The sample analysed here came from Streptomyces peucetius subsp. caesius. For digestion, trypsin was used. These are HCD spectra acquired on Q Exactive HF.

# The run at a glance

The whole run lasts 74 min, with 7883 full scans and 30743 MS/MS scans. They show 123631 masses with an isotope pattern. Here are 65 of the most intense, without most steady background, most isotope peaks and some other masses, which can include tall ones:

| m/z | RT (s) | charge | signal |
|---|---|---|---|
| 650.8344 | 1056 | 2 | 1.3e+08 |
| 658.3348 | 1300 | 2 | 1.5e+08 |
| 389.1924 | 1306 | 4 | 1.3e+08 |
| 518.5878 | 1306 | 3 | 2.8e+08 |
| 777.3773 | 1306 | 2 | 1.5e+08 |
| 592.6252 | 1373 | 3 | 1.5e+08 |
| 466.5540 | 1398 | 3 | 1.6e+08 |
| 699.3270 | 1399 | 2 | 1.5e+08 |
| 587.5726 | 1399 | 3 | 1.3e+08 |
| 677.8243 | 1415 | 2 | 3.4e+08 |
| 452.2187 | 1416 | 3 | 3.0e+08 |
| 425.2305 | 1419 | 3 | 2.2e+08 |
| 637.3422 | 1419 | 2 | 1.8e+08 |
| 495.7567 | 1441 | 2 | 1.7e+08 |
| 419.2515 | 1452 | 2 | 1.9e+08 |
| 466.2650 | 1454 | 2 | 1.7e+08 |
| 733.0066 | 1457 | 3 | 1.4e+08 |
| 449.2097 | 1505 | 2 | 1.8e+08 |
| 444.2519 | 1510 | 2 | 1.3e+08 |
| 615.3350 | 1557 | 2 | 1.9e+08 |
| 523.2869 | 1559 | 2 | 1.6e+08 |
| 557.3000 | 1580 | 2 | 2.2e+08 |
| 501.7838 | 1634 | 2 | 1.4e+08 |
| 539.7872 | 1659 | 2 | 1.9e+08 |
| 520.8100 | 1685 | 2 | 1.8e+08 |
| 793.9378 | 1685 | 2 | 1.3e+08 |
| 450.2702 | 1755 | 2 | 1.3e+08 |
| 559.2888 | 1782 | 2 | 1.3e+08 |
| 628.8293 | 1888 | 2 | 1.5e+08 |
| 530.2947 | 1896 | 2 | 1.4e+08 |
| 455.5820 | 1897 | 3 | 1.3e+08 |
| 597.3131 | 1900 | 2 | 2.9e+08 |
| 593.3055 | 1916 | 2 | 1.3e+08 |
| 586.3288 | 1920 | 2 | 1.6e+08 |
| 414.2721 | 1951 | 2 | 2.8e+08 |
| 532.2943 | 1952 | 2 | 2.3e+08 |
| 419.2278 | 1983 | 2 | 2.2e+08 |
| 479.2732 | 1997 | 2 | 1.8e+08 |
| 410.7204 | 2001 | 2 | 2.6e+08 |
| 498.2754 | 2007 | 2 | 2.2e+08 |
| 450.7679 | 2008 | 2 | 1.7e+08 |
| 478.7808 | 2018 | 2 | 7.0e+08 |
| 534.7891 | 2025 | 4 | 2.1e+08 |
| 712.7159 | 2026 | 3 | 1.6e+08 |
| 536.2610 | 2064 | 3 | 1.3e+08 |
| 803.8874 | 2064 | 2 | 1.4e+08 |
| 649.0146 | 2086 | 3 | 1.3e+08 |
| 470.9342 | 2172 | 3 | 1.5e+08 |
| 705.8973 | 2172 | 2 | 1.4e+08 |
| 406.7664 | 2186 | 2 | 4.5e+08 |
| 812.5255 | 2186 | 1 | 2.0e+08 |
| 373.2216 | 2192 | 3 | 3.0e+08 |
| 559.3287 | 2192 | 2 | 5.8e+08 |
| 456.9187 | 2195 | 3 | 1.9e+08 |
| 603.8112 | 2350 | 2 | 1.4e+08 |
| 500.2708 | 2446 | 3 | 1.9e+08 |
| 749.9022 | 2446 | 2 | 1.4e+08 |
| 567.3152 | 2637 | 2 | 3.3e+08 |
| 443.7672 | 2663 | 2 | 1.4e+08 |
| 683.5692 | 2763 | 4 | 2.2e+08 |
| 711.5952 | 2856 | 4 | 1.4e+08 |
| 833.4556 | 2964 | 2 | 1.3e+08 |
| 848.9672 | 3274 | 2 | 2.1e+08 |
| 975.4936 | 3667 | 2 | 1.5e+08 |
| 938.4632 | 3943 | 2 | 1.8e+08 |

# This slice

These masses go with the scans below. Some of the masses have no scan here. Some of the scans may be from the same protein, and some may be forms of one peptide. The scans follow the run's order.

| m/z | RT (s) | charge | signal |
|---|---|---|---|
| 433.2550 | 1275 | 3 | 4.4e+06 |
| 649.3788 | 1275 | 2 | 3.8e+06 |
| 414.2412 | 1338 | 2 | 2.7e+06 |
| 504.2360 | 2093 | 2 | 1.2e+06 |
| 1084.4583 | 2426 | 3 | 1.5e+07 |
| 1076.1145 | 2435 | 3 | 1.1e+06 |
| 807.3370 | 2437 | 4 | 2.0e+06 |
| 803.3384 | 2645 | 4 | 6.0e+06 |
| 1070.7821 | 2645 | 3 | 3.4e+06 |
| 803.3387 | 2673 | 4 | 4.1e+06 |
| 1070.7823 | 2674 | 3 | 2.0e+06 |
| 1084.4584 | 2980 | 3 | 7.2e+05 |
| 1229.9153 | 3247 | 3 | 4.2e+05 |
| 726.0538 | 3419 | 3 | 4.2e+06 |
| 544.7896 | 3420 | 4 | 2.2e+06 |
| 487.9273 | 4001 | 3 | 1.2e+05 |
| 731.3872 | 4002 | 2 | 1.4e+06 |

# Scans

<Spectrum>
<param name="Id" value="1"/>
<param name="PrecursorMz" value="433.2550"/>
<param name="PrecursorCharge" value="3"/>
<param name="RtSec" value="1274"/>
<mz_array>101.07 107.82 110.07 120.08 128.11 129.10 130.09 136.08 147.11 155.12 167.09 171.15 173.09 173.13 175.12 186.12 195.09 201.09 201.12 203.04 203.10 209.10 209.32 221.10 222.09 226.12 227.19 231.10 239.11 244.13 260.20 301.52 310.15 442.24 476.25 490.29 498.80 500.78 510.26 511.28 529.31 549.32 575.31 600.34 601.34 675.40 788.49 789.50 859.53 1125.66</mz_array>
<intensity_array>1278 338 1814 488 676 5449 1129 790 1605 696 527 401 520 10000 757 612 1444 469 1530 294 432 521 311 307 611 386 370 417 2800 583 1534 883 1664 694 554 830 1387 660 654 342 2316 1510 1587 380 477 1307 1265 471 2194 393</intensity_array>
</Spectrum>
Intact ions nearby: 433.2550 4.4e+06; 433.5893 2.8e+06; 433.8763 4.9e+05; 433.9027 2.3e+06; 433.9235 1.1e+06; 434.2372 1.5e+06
Best candidate: TVTHALGKTEIK, probability 99%
Peak labels:
m/z 147.11: y1
m/z 260.20: y2
m/z 490.29: y4
m/z 675.40: y6
m/z 788.49: y7
m/z 859.53: y8
m/z 498.80: y9²⁺
m/z 549.32: y10²⁺
m/z 201.12: b2
m/z 510.26: b5
m/z 129.10: y1-H2O
m/z 130.09: y1-NH3
m/z 173.13: a2
m/z 186.12: GK internal
m/z 203.10: TE-CO internal
m/z 209.10: HA internal
m/z 221.10: TH-H2O internal
m/z 231.10: TE internal
m/z 239.11: TH internal
m/z 310.15: THA internal
m/z 110.07: H immonium

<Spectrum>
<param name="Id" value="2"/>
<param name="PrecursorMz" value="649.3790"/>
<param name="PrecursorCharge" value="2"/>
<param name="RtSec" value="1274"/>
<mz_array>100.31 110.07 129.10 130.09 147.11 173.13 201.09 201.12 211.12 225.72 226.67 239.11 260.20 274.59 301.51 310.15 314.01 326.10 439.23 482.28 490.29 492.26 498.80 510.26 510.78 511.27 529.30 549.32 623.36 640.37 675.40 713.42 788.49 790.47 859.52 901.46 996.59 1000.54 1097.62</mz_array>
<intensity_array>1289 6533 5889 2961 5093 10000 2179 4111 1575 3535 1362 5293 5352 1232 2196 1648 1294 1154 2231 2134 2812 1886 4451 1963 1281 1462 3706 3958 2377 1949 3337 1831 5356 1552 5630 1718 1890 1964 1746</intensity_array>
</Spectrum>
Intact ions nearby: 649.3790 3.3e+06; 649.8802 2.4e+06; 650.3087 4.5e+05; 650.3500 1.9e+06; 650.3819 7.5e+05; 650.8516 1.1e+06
Same neutral mass as scan 1, at another charge and at about the same time. Recurring here: that scan's y1, y2, y4, y6, y7, y8, y9²⁺ and y10²⁺.
Best candidate: TVTHALGKTEIK, probability 99%
Peak labels:
m/z 147.11: y1
m/z 260.20: y2
m/z 490.29: y4
m/z 675.40: y6
m/z 788.49: y7
m/z 859.52: y8
m/z 996.59: y9
m/z 498.80: y9²⁺
m/z 1097.62: y10
m/z 549.32: y10²⁺
m/z 201.12: b2
m/z 439.23: b4
m/z 510.26: b5
m/z 623.36: b6
m/z 129.10: y1-H2O
m/z 130.09: y1-NH3
m/z 492.26: b5-H2O
m/z 790.47: b8-H2O
m/z 510.78: b10-H2O²⁺
m/z 511.27: b10-NH3²⁺
m/z 173.13: a2
m/z 482.28: a5
m/z 640.37: prec-H2O²⁺
m/z 211.12: TH-CO internal
m/z 239.11: TH internal
m/z 310.15: THA internal
m/z 110.07: H immonium

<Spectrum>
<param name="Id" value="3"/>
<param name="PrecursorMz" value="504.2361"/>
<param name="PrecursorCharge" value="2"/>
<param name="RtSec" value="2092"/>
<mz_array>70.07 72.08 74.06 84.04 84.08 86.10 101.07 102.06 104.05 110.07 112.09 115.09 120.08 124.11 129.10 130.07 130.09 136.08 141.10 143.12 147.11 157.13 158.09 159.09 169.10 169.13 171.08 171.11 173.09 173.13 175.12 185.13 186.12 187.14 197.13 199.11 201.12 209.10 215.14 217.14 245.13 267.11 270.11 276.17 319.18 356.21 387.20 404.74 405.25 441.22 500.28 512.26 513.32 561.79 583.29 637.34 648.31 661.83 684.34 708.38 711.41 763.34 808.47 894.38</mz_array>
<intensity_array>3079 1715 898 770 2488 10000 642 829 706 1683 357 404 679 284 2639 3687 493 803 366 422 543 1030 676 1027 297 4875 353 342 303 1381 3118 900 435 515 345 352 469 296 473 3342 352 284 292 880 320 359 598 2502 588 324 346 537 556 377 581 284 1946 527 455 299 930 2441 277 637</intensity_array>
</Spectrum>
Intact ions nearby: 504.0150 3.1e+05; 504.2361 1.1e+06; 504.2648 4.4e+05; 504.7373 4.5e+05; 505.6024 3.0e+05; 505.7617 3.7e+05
Best candidate: IMDGWETR, probability 80%
Peak labels:
m/z 175.12: y1
m/z 276.17: y2
m/z 648.31: y5
m/z 763.34: y6
m/z 894.38: y7
m/z 245.13: b2
m/z 158.09: y1-NH3
m/z 387.20: y3-H2O
m/z 217.14: a2
m/z 74.06: T immonium
m/z 84.04: E-H2O immonium
m/z 86.10: L/I immonium
m/z 102.06: E immonium
m/z 104.05: M immonium
m/z 112.09: R-NH3 immonium
m/z 159.09: W immonium

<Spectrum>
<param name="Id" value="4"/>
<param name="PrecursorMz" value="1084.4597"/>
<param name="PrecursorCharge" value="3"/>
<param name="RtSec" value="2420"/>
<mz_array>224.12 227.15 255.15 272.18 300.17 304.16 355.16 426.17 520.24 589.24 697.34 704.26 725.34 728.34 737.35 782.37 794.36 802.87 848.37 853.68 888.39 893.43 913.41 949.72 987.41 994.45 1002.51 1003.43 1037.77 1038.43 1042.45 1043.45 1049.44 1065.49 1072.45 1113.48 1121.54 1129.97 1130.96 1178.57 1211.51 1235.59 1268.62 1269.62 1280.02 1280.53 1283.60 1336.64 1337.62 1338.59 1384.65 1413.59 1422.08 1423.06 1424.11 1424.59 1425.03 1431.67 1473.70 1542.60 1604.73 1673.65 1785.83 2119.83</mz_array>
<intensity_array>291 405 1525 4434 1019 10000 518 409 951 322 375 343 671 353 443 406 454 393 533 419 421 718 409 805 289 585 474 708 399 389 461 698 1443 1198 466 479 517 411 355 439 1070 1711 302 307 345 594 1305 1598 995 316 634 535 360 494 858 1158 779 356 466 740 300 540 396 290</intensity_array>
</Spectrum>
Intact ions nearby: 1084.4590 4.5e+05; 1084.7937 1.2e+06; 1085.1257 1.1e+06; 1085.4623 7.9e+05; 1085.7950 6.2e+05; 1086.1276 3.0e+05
Best candidate: none found

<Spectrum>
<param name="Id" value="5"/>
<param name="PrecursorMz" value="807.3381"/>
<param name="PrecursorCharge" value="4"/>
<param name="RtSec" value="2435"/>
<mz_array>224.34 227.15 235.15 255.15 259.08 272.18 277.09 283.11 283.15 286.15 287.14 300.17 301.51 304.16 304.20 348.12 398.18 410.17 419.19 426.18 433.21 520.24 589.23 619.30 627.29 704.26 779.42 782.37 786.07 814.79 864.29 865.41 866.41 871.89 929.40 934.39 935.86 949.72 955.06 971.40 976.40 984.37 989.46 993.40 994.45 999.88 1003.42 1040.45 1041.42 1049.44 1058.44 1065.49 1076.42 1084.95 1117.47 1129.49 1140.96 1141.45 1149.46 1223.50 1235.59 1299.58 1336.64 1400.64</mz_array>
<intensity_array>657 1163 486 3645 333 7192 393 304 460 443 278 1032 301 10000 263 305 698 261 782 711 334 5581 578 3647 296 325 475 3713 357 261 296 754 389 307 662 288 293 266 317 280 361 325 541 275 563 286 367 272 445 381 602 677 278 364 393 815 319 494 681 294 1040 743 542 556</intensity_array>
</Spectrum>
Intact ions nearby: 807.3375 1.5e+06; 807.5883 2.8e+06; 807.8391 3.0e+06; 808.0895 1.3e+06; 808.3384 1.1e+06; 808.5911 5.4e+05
Best candidate: WISSNHYDC(cam)SYEM(ox)HTGLAEM(ox)YVTDER, probability 90%
Peak labels:
m/z 304.16: y2
m/z 419.19: y3
m/z 520.24: y4
m/z 619.30: y5
m/z 782.37: y6
m/z 929.40: y7
m/z 1058.44: y8
m/z 1129.49: y9
m/z 1299.58: y11
m/z 1400.64: y12
m/z 976.40: y24³⁺
m/z 300.17: b2
m/z 1003.42: b8
m/z 1049.44: b17²⁺
m/z 1084.95: b18²⁺
m/z 1149.46: b19²⁺
m/z 286.15: y2-H2O
m/z 287.14: y2-NH3
m/z 994.45: y8-CH4SO
m/z 1040.45: y8-H2O
m/z 1041.42: y8-NH3
m/z 1065.49: y9-CH4SO
m/z 1235.59: y11-CH4SO
m/z 1336.64: y12-CH4SO
m/z 984.37: b16-NH3²⁺
m/z 1076.42: b18-NH3²⁺
m/z 1140.96: b19-NH3²⁺
m/z 272.18: a2
m/z 259.08: EM(ox)-H2O internal
m/z 277.09: EM(ox) internal
m/z 348.12: AEM(ox) internal
m/z 410.17: M(ox)YV internal
m/z 426.18: SSNH internal

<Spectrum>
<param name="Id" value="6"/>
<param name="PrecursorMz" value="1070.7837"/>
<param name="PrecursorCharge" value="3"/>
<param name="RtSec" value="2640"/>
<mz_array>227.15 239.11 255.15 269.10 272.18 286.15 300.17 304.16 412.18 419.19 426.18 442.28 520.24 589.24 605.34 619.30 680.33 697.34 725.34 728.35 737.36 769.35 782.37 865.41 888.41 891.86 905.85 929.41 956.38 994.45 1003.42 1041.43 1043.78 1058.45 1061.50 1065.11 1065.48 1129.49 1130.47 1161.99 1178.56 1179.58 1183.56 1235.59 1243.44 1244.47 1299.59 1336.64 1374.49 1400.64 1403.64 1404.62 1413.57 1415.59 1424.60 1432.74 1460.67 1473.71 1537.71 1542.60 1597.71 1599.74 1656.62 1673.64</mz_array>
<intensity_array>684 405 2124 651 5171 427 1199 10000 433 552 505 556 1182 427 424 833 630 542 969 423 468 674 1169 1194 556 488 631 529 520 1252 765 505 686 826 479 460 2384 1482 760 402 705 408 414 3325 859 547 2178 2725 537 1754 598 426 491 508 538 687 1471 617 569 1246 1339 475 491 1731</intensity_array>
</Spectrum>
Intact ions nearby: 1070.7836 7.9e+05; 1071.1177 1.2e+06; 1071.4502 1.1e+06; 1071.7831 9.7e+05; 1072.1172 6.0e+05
Relative to scan 5, the neutral mass is about 15.99 Da lighter. Shared peaks include scan 5's y4, y5, y6, y7, y8, y9, y11 and y12. Moved by the same mass, divided by the ion's charge: that scan's b17²⁺ to 1041.43.
Best candidate: WISSNHYDC(cam)SYEMHTGLAEM(ox)YVTDER, probability 99%
Peak labels:
m/z 304.16: y2
m/z 419.19: y3
m/z 520.24: y4
m/z 619.30: y5
m/z 782.37: y6
m/z 929.41: y7
m/z 1058.45: y8
m/z 1129.49: y9
m/z 1299.59: y11
m/z 1400.64: y12
m/z 1537.71: y13
m/z 769.35: y13²⁺
m/z 1161.99: y19²⁺
m/z 300.17: b2
m/z 725.34: b6
m/z 888.41: b7
m/z 1003.42: b8
m/z 1413.57: b11
m/z 1542.60: b12
m/z 1673.64: b13
m/z 905.85: b14²⁺
m/z 956.38: b15²⁺
m/z 1041.43: b17²⁺
m/z 286.15: y2-H2O
m/z 865.41: y7-CH4SO
m/z 994.45: y8-CH4SO
m/z 1065.48: y9-CH4SO
m/z 1235.59: y11-CH4SO
m/z 1336.64: y12-CH4SO
m/z 1473.71: y13-CH4SO
m/z 1656.62: b13-NH3
m/z 272.18: a2
m/z 697.34: a6
m/z 1065.11: prec-NH3³⁺
m/z 239.11: HT internal

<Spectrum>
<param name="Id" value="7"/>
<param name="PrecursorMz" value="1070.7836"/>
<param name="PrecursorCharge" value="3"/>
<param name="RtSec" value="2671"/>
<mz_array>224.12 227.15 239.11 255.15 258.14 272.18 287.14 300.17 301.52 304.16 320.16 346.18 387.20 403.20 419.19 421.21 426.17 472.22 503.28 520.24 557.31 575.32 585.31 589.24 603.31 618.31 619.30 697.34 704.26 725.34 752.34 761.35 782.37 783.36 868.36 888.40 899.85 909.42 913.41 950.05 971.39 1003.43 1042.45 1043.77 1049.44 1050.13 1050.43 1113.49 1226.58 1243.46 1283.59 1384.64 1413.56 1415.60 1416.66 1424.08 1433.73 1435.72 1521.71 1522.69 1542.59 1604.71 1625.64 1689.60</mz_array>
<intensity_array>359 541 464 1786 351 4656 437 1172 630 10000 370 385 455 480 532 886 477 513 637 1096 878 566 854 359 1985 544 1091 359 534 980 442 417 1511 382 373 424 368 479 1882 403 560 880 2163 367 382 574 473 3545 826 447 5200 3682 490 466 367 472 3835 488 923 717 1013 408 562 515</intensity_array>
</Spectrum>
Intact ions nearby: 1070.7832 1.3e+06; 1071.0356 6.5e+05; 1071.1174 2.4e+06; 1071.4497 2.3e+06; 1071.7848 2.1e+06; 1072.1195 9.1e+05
Same precursor as scan 6. A modification may sit on another residue here, which would move the fragments between the two sites. Shared peaks include that scan's b8, b11, b12, y2, y3, y4, y5 and y6.
Best candidate: WISSNHYDC(cam)SYEM(ox)HTGLAEMYVTDER, probability 99%
Peak labels:
m/z 304.16: y2
m/z 419.19: y3
m/z 520.24: y4
m/z 619.30: y5
m/z 782.37: y6
m/z 913.41: y7
m/z 1042.45: y8
m/z 1113.49: y9
m/z 1226.58: y10
m/z 1283.59: y11
m/z 1384.64: y12
m/z 1521.71: y13
m/z 761.35: y13²⁺
m/z 300.17: b2
m/z 387.20: b3
m/z 725.34: b6
m/z 888.40: b7
m/z 1003.43: b8
m/z 1413.56: b11
m/z 1542.59: b12
m/z 1049.44: b17²⁺
m/z 287.14: y2-NH3
m/z 752.34: y13-H2O²⁺
m/z 1625.64: b13-CH4SO
m/z 272.18: a2
m/z 697.34: a6
m/z 239.11: HT internal
m/z 426.17: SSNH internal

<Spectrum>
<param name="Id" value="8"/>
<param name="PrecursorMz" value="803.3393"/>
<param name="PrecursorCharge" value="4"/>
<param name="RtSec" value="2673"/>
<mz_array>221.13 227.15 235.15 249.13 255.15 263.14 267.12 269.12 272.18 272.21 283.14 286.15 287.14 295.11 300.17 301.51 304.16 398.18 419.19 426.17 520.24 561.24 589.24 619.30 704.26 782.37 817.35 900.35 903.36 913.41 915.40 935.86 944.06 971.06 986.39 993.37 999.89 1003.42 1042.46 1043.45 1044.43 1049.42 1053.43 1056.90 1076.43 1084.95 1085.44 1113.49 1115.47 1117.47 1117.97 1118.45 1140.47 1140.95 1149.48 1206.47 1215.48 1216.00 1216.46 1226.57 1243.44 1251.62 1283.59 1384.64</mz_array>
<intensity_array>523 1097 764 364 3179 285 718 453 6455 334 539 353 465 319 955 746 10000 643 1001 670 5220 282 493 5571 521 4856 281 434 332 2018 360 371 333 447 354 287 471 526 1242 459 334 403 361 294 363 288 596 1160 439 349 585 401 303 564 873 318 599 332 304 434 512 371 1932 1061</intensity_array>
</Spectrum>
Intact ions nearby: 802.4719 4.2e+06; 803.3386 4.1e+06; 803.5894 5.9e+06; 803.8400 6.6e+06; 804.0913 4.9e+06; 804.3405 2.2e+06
The same neutral mass as scan 7, at another charge and at about the same time. Recurring here: scan 7's y5, y6, y7, y8, y9, y10, y11 and y12.
Best candidate: WISSNHYDC(cam)SYEM(ox)HTGLAEMYVTDER, probability 99%
Peak labels:
m/z 304.16: y2
m/z 419.19: y3
m/z 520.24: y4
m/z 619.30: y5
m/z 782.37: y6
m/z 913.41: y7
m/z 1042.46: y8
m/z 1113.49: y9
m/z 1226.57: y10
m/z 1283.59: y11
m/z 1384.64: y12
m/z 971.06: y24³⁺
m/z 300.17: b2
m/z 1003.42: b8
m/z 1049.42: b17²⁺
m/z 1084.95: b18²⁺
m/z 1149.48: b19²⁺
m/z 286.15: y2-H2O
m/z 287.14: y2-NH3
m/z 986.39: b8-NH3
m/z 1076.43: b18-NH3²⁺
m/z 1140.47: b19-H2O²⁺
m/z 1140.95: b19-NH3²⁺
m/z 1206.47: b20-NH3²⁺
m/z 272.18: a2
m/z 235.15: YV-CO internal
m/z 263.14: YV internal
m/z 267.12: MY-CO internal
m/z 295.11: MY internal
m/z 426.17: SSNH internal

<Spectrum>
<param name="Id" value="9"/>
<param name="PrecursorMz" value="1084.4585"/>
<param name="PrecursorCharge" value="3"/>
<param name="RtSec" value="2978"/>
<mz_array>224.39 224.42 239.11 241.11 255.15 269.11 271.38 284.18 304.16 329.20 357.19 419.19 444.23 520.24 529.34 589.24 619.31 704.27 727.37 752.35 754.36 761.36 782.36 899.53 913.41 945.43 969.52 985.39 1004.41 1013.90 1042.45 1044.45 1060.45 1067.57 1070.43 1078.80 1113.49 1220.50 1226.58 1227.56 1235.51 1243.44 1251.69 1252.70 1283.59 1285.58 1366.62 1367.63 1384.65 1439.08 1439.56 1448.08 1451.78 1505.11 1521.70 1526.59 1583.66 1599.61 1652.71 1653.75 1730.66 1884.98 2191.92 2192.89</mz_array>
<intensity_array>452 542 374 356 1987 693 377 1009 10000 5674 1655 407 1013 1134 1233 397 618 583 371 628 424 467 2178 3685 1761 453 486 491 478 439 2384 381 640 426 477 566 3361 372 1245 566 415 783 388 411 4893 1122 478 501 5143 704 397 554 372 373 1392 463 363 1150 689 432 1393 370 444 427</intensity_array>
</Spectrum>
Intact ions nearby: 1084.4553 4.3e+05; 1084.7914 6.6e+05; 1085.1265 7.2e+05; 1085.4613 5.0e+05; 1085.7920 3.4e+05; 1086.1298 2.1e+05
Compared with scan 5, the neutral mass is about 25.03 Da heavier. Shared peaks include scan 5's y2, y3, y4 and y5.
Best candidate: (cam)-WISSNHYDC(cam)SYEMHTGLAEMYVTDER, probability 75%
Peak labels:
m/z 304.16: y2
m/z 419.19: y3
m/z 520.24: y4
m/z 619.31: y5
m/z 913.41: y7
m/z 1042.45: y8
m/z 1113.49: y9
m/z 1226.58: y10
m/z 1283.59: y11
m/z 1384.65: y12
m/z 1521.70: y13
m/z 761.36: y13²⁺
m/z 2191.92: y18
m/z 1448.08: y24²⁺
m/z 357.19: b2
m/z 444.23: b3
m/z 782.36: b6
m/z 945.43: b7
m/z 1060.45: b8
m/z 1220.50: b9
m/z 1599.61: b12
m/z 1730.66: b13
m/z 1235.51: b20²⁺
m/z 1366.62: y12-H2O
m/z 1367.63: y12-NH3
m/z 752.35: y13-H2O²⁺
m/z 1439.08: y24-H2O²⁺
m/z 1439.56: y24-NH3²⁺
m/z 1004.41: b16-H2O²⁺
m/z 2192.89: b18-NH3
m/z 329.20: a2
m/z 1078.80: prec-NH3³⁺
m/z 239.11: HT internal
m/z 241.11: MH-CO internal
m/z 269.11: MH internal

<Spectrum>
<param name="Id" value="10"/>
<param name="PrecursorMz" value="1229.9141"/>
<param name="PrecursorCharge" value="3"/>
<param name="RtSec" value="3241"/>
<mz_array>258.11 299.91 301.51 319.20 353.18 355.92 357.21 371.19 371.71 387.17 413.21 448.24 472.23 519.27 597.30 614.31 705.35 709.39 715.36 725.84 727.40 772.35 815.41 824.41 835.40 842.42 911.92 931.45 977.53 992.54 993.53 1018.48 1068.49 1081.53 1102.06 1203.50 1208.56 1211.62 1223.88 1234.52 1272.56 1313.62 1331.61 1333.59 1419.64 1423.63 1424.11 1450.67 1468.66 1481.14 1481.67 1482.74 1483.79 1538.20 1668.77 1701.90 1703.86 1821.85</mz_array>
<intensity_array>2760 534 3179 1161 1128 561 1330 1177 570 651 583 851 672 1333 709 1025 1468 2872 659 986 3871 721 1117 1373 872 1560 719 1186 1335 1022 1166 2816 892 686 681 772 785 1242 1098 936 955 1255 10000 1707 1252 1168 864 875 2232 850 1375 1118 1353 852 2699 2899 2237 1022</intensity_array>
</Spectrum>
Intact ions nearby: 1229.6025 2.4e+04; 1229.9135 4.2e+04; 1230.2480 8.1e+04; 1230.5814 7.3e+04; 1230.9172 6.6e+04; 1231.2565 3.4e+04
Best candidate: EQIDKLN(deam)GEEDFSTVDVVSLHPTDSPEWAETAK, probability 99%
Peak labels:
m/z 319.20: y3
m/z 448.24: y4
m/z 519.27: y5
m/z 705.35: y6
m/z 353.18: y6²⁺
m/z 931.45: y8
m/z 1018.48: y9
m/z 1331.61: y12
m/z 1468.66: y13
m/z 1668.77: y15
m/z 1208.56: y22²⁺
m/z 1423.63: y26²⁺
m/z 1481.14: y27²⁺
m/z 258.11: b2
m/z 371.19: b3
m/z 614.31: b5
m/z 727.40: b6
m/z 842.42: b7
m/z 1272.56: b11
m/z 1419.64: b12
m/z 1450.67: y13-H2O
m/z 725.84: y13-H2O²⁺
m/z 709.39: b6-H2O
m/z 824.41: b7-H2O
m/z 413.21: b7-NH3²⁺
m/z 1223.88: prec-H2O³⁺
m/z 357.21: IDK internal

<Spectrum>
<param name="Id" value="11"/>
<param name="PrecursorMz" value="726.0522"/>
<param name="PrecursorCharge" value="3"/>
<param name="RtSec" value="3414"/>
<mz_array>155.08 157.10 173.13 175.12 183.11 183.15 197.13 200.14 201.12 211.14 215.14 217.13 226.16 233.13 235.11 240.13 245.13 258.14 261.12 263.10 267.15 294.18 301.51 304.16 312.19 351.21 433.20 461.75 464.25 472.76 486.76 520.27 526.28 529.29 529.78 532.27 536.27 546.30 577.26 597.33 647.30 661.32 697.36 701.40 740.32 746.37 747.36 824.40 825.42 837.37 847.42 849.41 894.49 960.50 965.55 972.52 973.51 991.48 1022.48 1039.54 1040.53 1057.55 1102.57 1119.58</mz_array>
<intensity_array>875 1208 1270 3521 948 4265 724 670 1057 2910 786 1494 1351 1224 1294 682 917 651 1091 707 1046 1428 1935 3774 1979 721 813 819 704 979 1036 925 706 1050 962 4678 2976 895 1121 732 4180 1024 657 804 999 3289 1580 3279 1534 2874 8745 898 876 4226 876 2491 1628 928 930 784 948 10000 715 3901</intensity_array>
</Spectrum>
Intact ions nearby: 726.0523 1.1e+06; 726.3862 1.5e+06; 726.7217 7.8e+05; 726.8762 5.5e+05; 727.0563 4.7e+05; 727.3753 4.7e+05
Best candidate: KPKDQLDFFPLTVDVEER, probability 50%; KPKENLDFFPLTVDVEER, probability 40%
Another sequence also explains some of the peaks.
Peak labels (first sequence):
m/z 175.12: y1
m/z 304.16: y2
m/z 433.20: y3
m/z 532.27: y4
m/z 647.30: y5
m/z 746.37: y6
m/z 847.42: y7
m/z 960.50: y8
m/z 1057.55: y9
m/z 529.29: y9²⁺
m/z 226.16: b2
m/z 972.52: b8
m/z 486.76: b8²⁺
m/z 1119.58: b9
m/z 1039.54: y9-H2O
m/z 1040.53: y9-NH3
m/z 520.27: y9-H2O²⁺
m/z 1102.57: b9-NH3
m/z 173.13: TV-CO internal
m/z 183.11: TV-H2O internal
m/z 183.15: PL-CO internal
m/z 197.13: LT-H2O internal
m/z 201.12: TV internal
m/z 211.14: PL internal
m/z 215.14: LT internal
m/z 217.13: FP-CO internal
m/z 235.11: DF-CO internal
m/z 245.13: FP internal
m/z 263.10: DF internal
m/z 294.18: PLT-H2O internal
m/z 312.19: PLT internal
m/z 526.28: PLTVD internal
m/z 697.36: PKDQLD internal

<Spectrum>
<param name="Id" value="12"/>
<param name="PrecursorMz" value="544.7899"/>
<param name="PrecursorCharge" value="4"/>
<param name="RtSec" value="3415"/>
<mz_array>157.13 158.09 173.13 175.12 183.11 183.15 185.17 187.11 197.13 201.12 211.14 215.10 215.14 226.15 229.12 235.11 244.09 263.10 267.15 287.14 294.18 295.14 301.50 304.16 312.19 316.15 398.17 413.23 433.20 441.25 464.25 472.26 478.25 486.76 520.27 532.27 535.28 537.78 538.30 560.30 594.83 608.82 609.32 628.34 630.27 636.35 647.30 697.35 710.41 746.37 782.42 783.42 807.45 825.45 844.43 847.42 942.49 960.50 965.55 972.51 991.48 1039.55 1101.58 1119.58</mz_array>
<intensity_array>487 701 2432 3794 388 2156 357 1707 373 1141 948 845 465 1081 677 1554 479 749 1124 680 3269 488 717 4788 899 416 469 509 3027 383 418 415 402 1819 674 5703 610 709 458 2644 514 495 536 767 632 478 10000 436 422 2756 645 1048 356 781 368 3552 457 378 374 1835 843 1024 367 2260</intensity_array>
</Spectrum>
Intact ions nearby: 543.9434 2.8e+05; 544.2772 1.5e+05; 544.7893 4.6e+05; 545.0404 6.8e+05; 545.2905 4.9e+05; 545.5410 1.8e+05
Best candidate: KPKENLDFFPLTVDVEER, probability 55%; KPKDQLDFFPLTVDVEER, probability 45%
Another sequence also explains some of the peaks.
Peak labels (first sequence):
m/z 175.12: y1
m/z 304.16: y2
m/z 433.20: y3
m/z 532.27: y4
m/z 647.30: y5
m/z 746.37: y6
m/z 847.42: y7
m/z 960.50: y8
m/z 226.15: b2
m/z 825.45: b7
m/z 413.23: b7²⁺
m/z 972.51: b8
m/z 486.76: b8²⁺
m/z 1119.58: b9
m/z 560.30: b9²⁺
m/z 608.82: b10²⁺
m/z 158.09: y1-NH3
m/z 287.14: y2-NH3
m/z 630.27: y5-NH3
m/z 942.49: y8-H2O
m/z 1039.55: y9-H2O
m/z 520.27: y9-H2O²⁺
m/z 478.25: b8-NH3²⁺
m/z 1101.58: b9-H2O
m/z 173.13: TV-CO internal
m/z 183.11: TV-H2O internal
m/z 183.15: PL-CO internal
m/z 187.11: VD-CO internal
m/z 197.13: LT-H2O internal
m/z 201.12: TV internal
m/z 211.14: PL internal
m/z 215.10: VD internal
m/z 215.14: LT internal
m/z 229.12: LD internal
m/z 235.11: DF-CO internal
m/z 244.09: EN internal
m/z 263.10: DF internal
m/z 267.15: FF-CO internal
m/z 294.18: PLT-H2O internal
m/z 295.14: FF internal
m/z 312.19: PLT internal
m/z 316.15: TVD internal
m/z 697.35: PKENLD internal
m/z 609.32: b10²⁺+i

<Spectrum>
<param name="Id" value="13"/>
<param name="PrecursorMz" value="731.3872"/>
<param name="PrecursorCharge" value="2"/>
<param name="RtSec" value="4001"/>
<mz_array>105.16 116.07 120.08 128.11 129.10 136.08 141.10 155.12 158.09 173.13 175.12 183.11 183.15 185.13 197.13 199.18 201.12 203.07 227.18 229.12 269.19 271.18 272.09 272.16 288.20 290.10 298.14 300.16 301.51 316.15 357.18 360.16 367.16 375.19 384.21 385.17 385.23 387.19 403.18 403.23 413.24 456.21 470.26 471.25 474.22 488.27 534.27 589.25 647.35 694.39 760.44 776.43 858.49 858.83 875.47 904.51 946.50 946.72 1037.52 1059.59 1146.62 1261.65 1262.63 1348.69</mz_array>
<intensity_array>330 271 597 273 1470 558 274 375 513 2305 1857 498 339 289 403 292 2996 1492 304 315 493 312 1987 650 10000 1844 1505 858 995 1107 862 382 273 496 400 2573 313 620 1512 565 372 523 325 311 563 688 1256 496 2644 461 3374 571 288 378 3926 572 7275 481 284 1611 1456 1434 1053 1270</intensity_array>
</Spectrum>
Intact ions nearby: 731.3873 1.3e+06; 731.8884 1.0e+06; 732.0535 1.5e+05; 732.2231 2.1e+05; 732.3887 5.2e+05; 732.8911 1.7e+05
Best candidate: ISDSLADIIMDLR, probability 99%
Peak labels:
m/z 175.12: y1
m/z 288.20: y2
m/z 403.23: y3
m/z 534.27: y4
m/z 647.35: y5
m/z 760.44: y6
m/z 875.47: y7
m/z 946.50: y8
m/z 1059.59: y9
m/z 1146.62: y10
m/z 1261.65: y11
m/z 1348.69: y12
m/z 201.12: b2
m/z 316.15: b3
m/z 403.18: b4
m/z 158.09: y1-NH3
m/z 271.18: y2-NH3
m/z 183.11: b2-H2O
m/z 298.14: b3-H2O
m/z 385.17: b4-H2O
m/z 173.13: a2
m/z 375.19: a4
m/z 185.13: LA internal
m/z 199.18: II-CO internal
m/z 203.07: SD internal
m/z 227.18: II internal
m/z 229.12: DI internal
m/z 272.09: SDS-H2O internal
m/z 272.16: SLA internal
m/z 290.10: SDS internal
m/z 300.16: LAD internal
m/z 360.16: IMD internal
m/z 387.19: DSLA internal
m/z 413.24: LADI internal

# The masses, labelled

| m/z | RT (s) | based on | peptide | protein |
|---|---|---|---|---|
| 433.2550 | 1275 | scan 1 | TVTHALGKTEIK | - |
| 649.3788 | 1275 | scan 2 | TVTHALGKTEIK | - |
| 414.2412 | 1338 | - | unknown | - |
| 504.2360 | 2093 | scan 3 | IMDGWETR (uncertain) | - |
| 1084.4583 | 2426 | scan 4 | unknown | - |
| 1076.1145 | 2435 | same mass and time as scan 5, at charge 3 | WISSNHYDC(cam)SYEM(ox)HTGLAEM(ox)YVTDER | - |
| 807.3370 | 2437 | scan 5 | WISSNHYDC(cam)SYEM(ox)HTGLAEM(ox)YVTDER | - |
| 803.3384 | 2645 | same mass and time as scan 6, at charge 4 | WISSNHYDC(cam)SYEMHTGLAEM(ox)YVTDER | - |
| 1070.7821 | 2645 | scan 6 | WISSNHYDC(cam)SYEMHTGLAEM(ox)YVTDER | - |
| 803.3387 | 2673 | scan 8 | WISSNHYDC(cam)SYEM(ox)HTGLAEMYVTDER | - |
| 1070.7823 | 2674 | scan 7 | WISSNHYDC(cam)SYEM(ox)HTGLAEMYVTDER | - |
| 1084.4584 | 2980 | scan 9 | (cam)-WISSNHYDC(cam)SYEMHTGLAEMYVTDER (uncertain) | - |
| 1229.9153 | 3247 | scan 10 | EQIDKLN(deam)GEEDFSTVDVVSLHPTDSPEWAETAK | - |
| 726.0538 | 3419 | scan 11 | KPKDQLDFFPLTVDVEER (only a guess) | pnp, if the peptide is right |
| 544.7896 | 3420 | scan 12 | KPKENLDFFPLTVDVEER (uncertain) | - |
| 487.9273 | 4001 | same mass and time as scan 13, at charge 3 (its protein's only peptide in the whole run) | ISDSLADIIMDLR | DUF5063 domain-containing protein (A0ABY6I9V6) (rests on one peptide) |
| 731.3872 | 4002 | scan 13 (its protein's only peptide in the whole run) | ISDSLADIIMDLR | DUF5063 domain-containing protein (A0ABY6I9V6) (rests on one peptide) |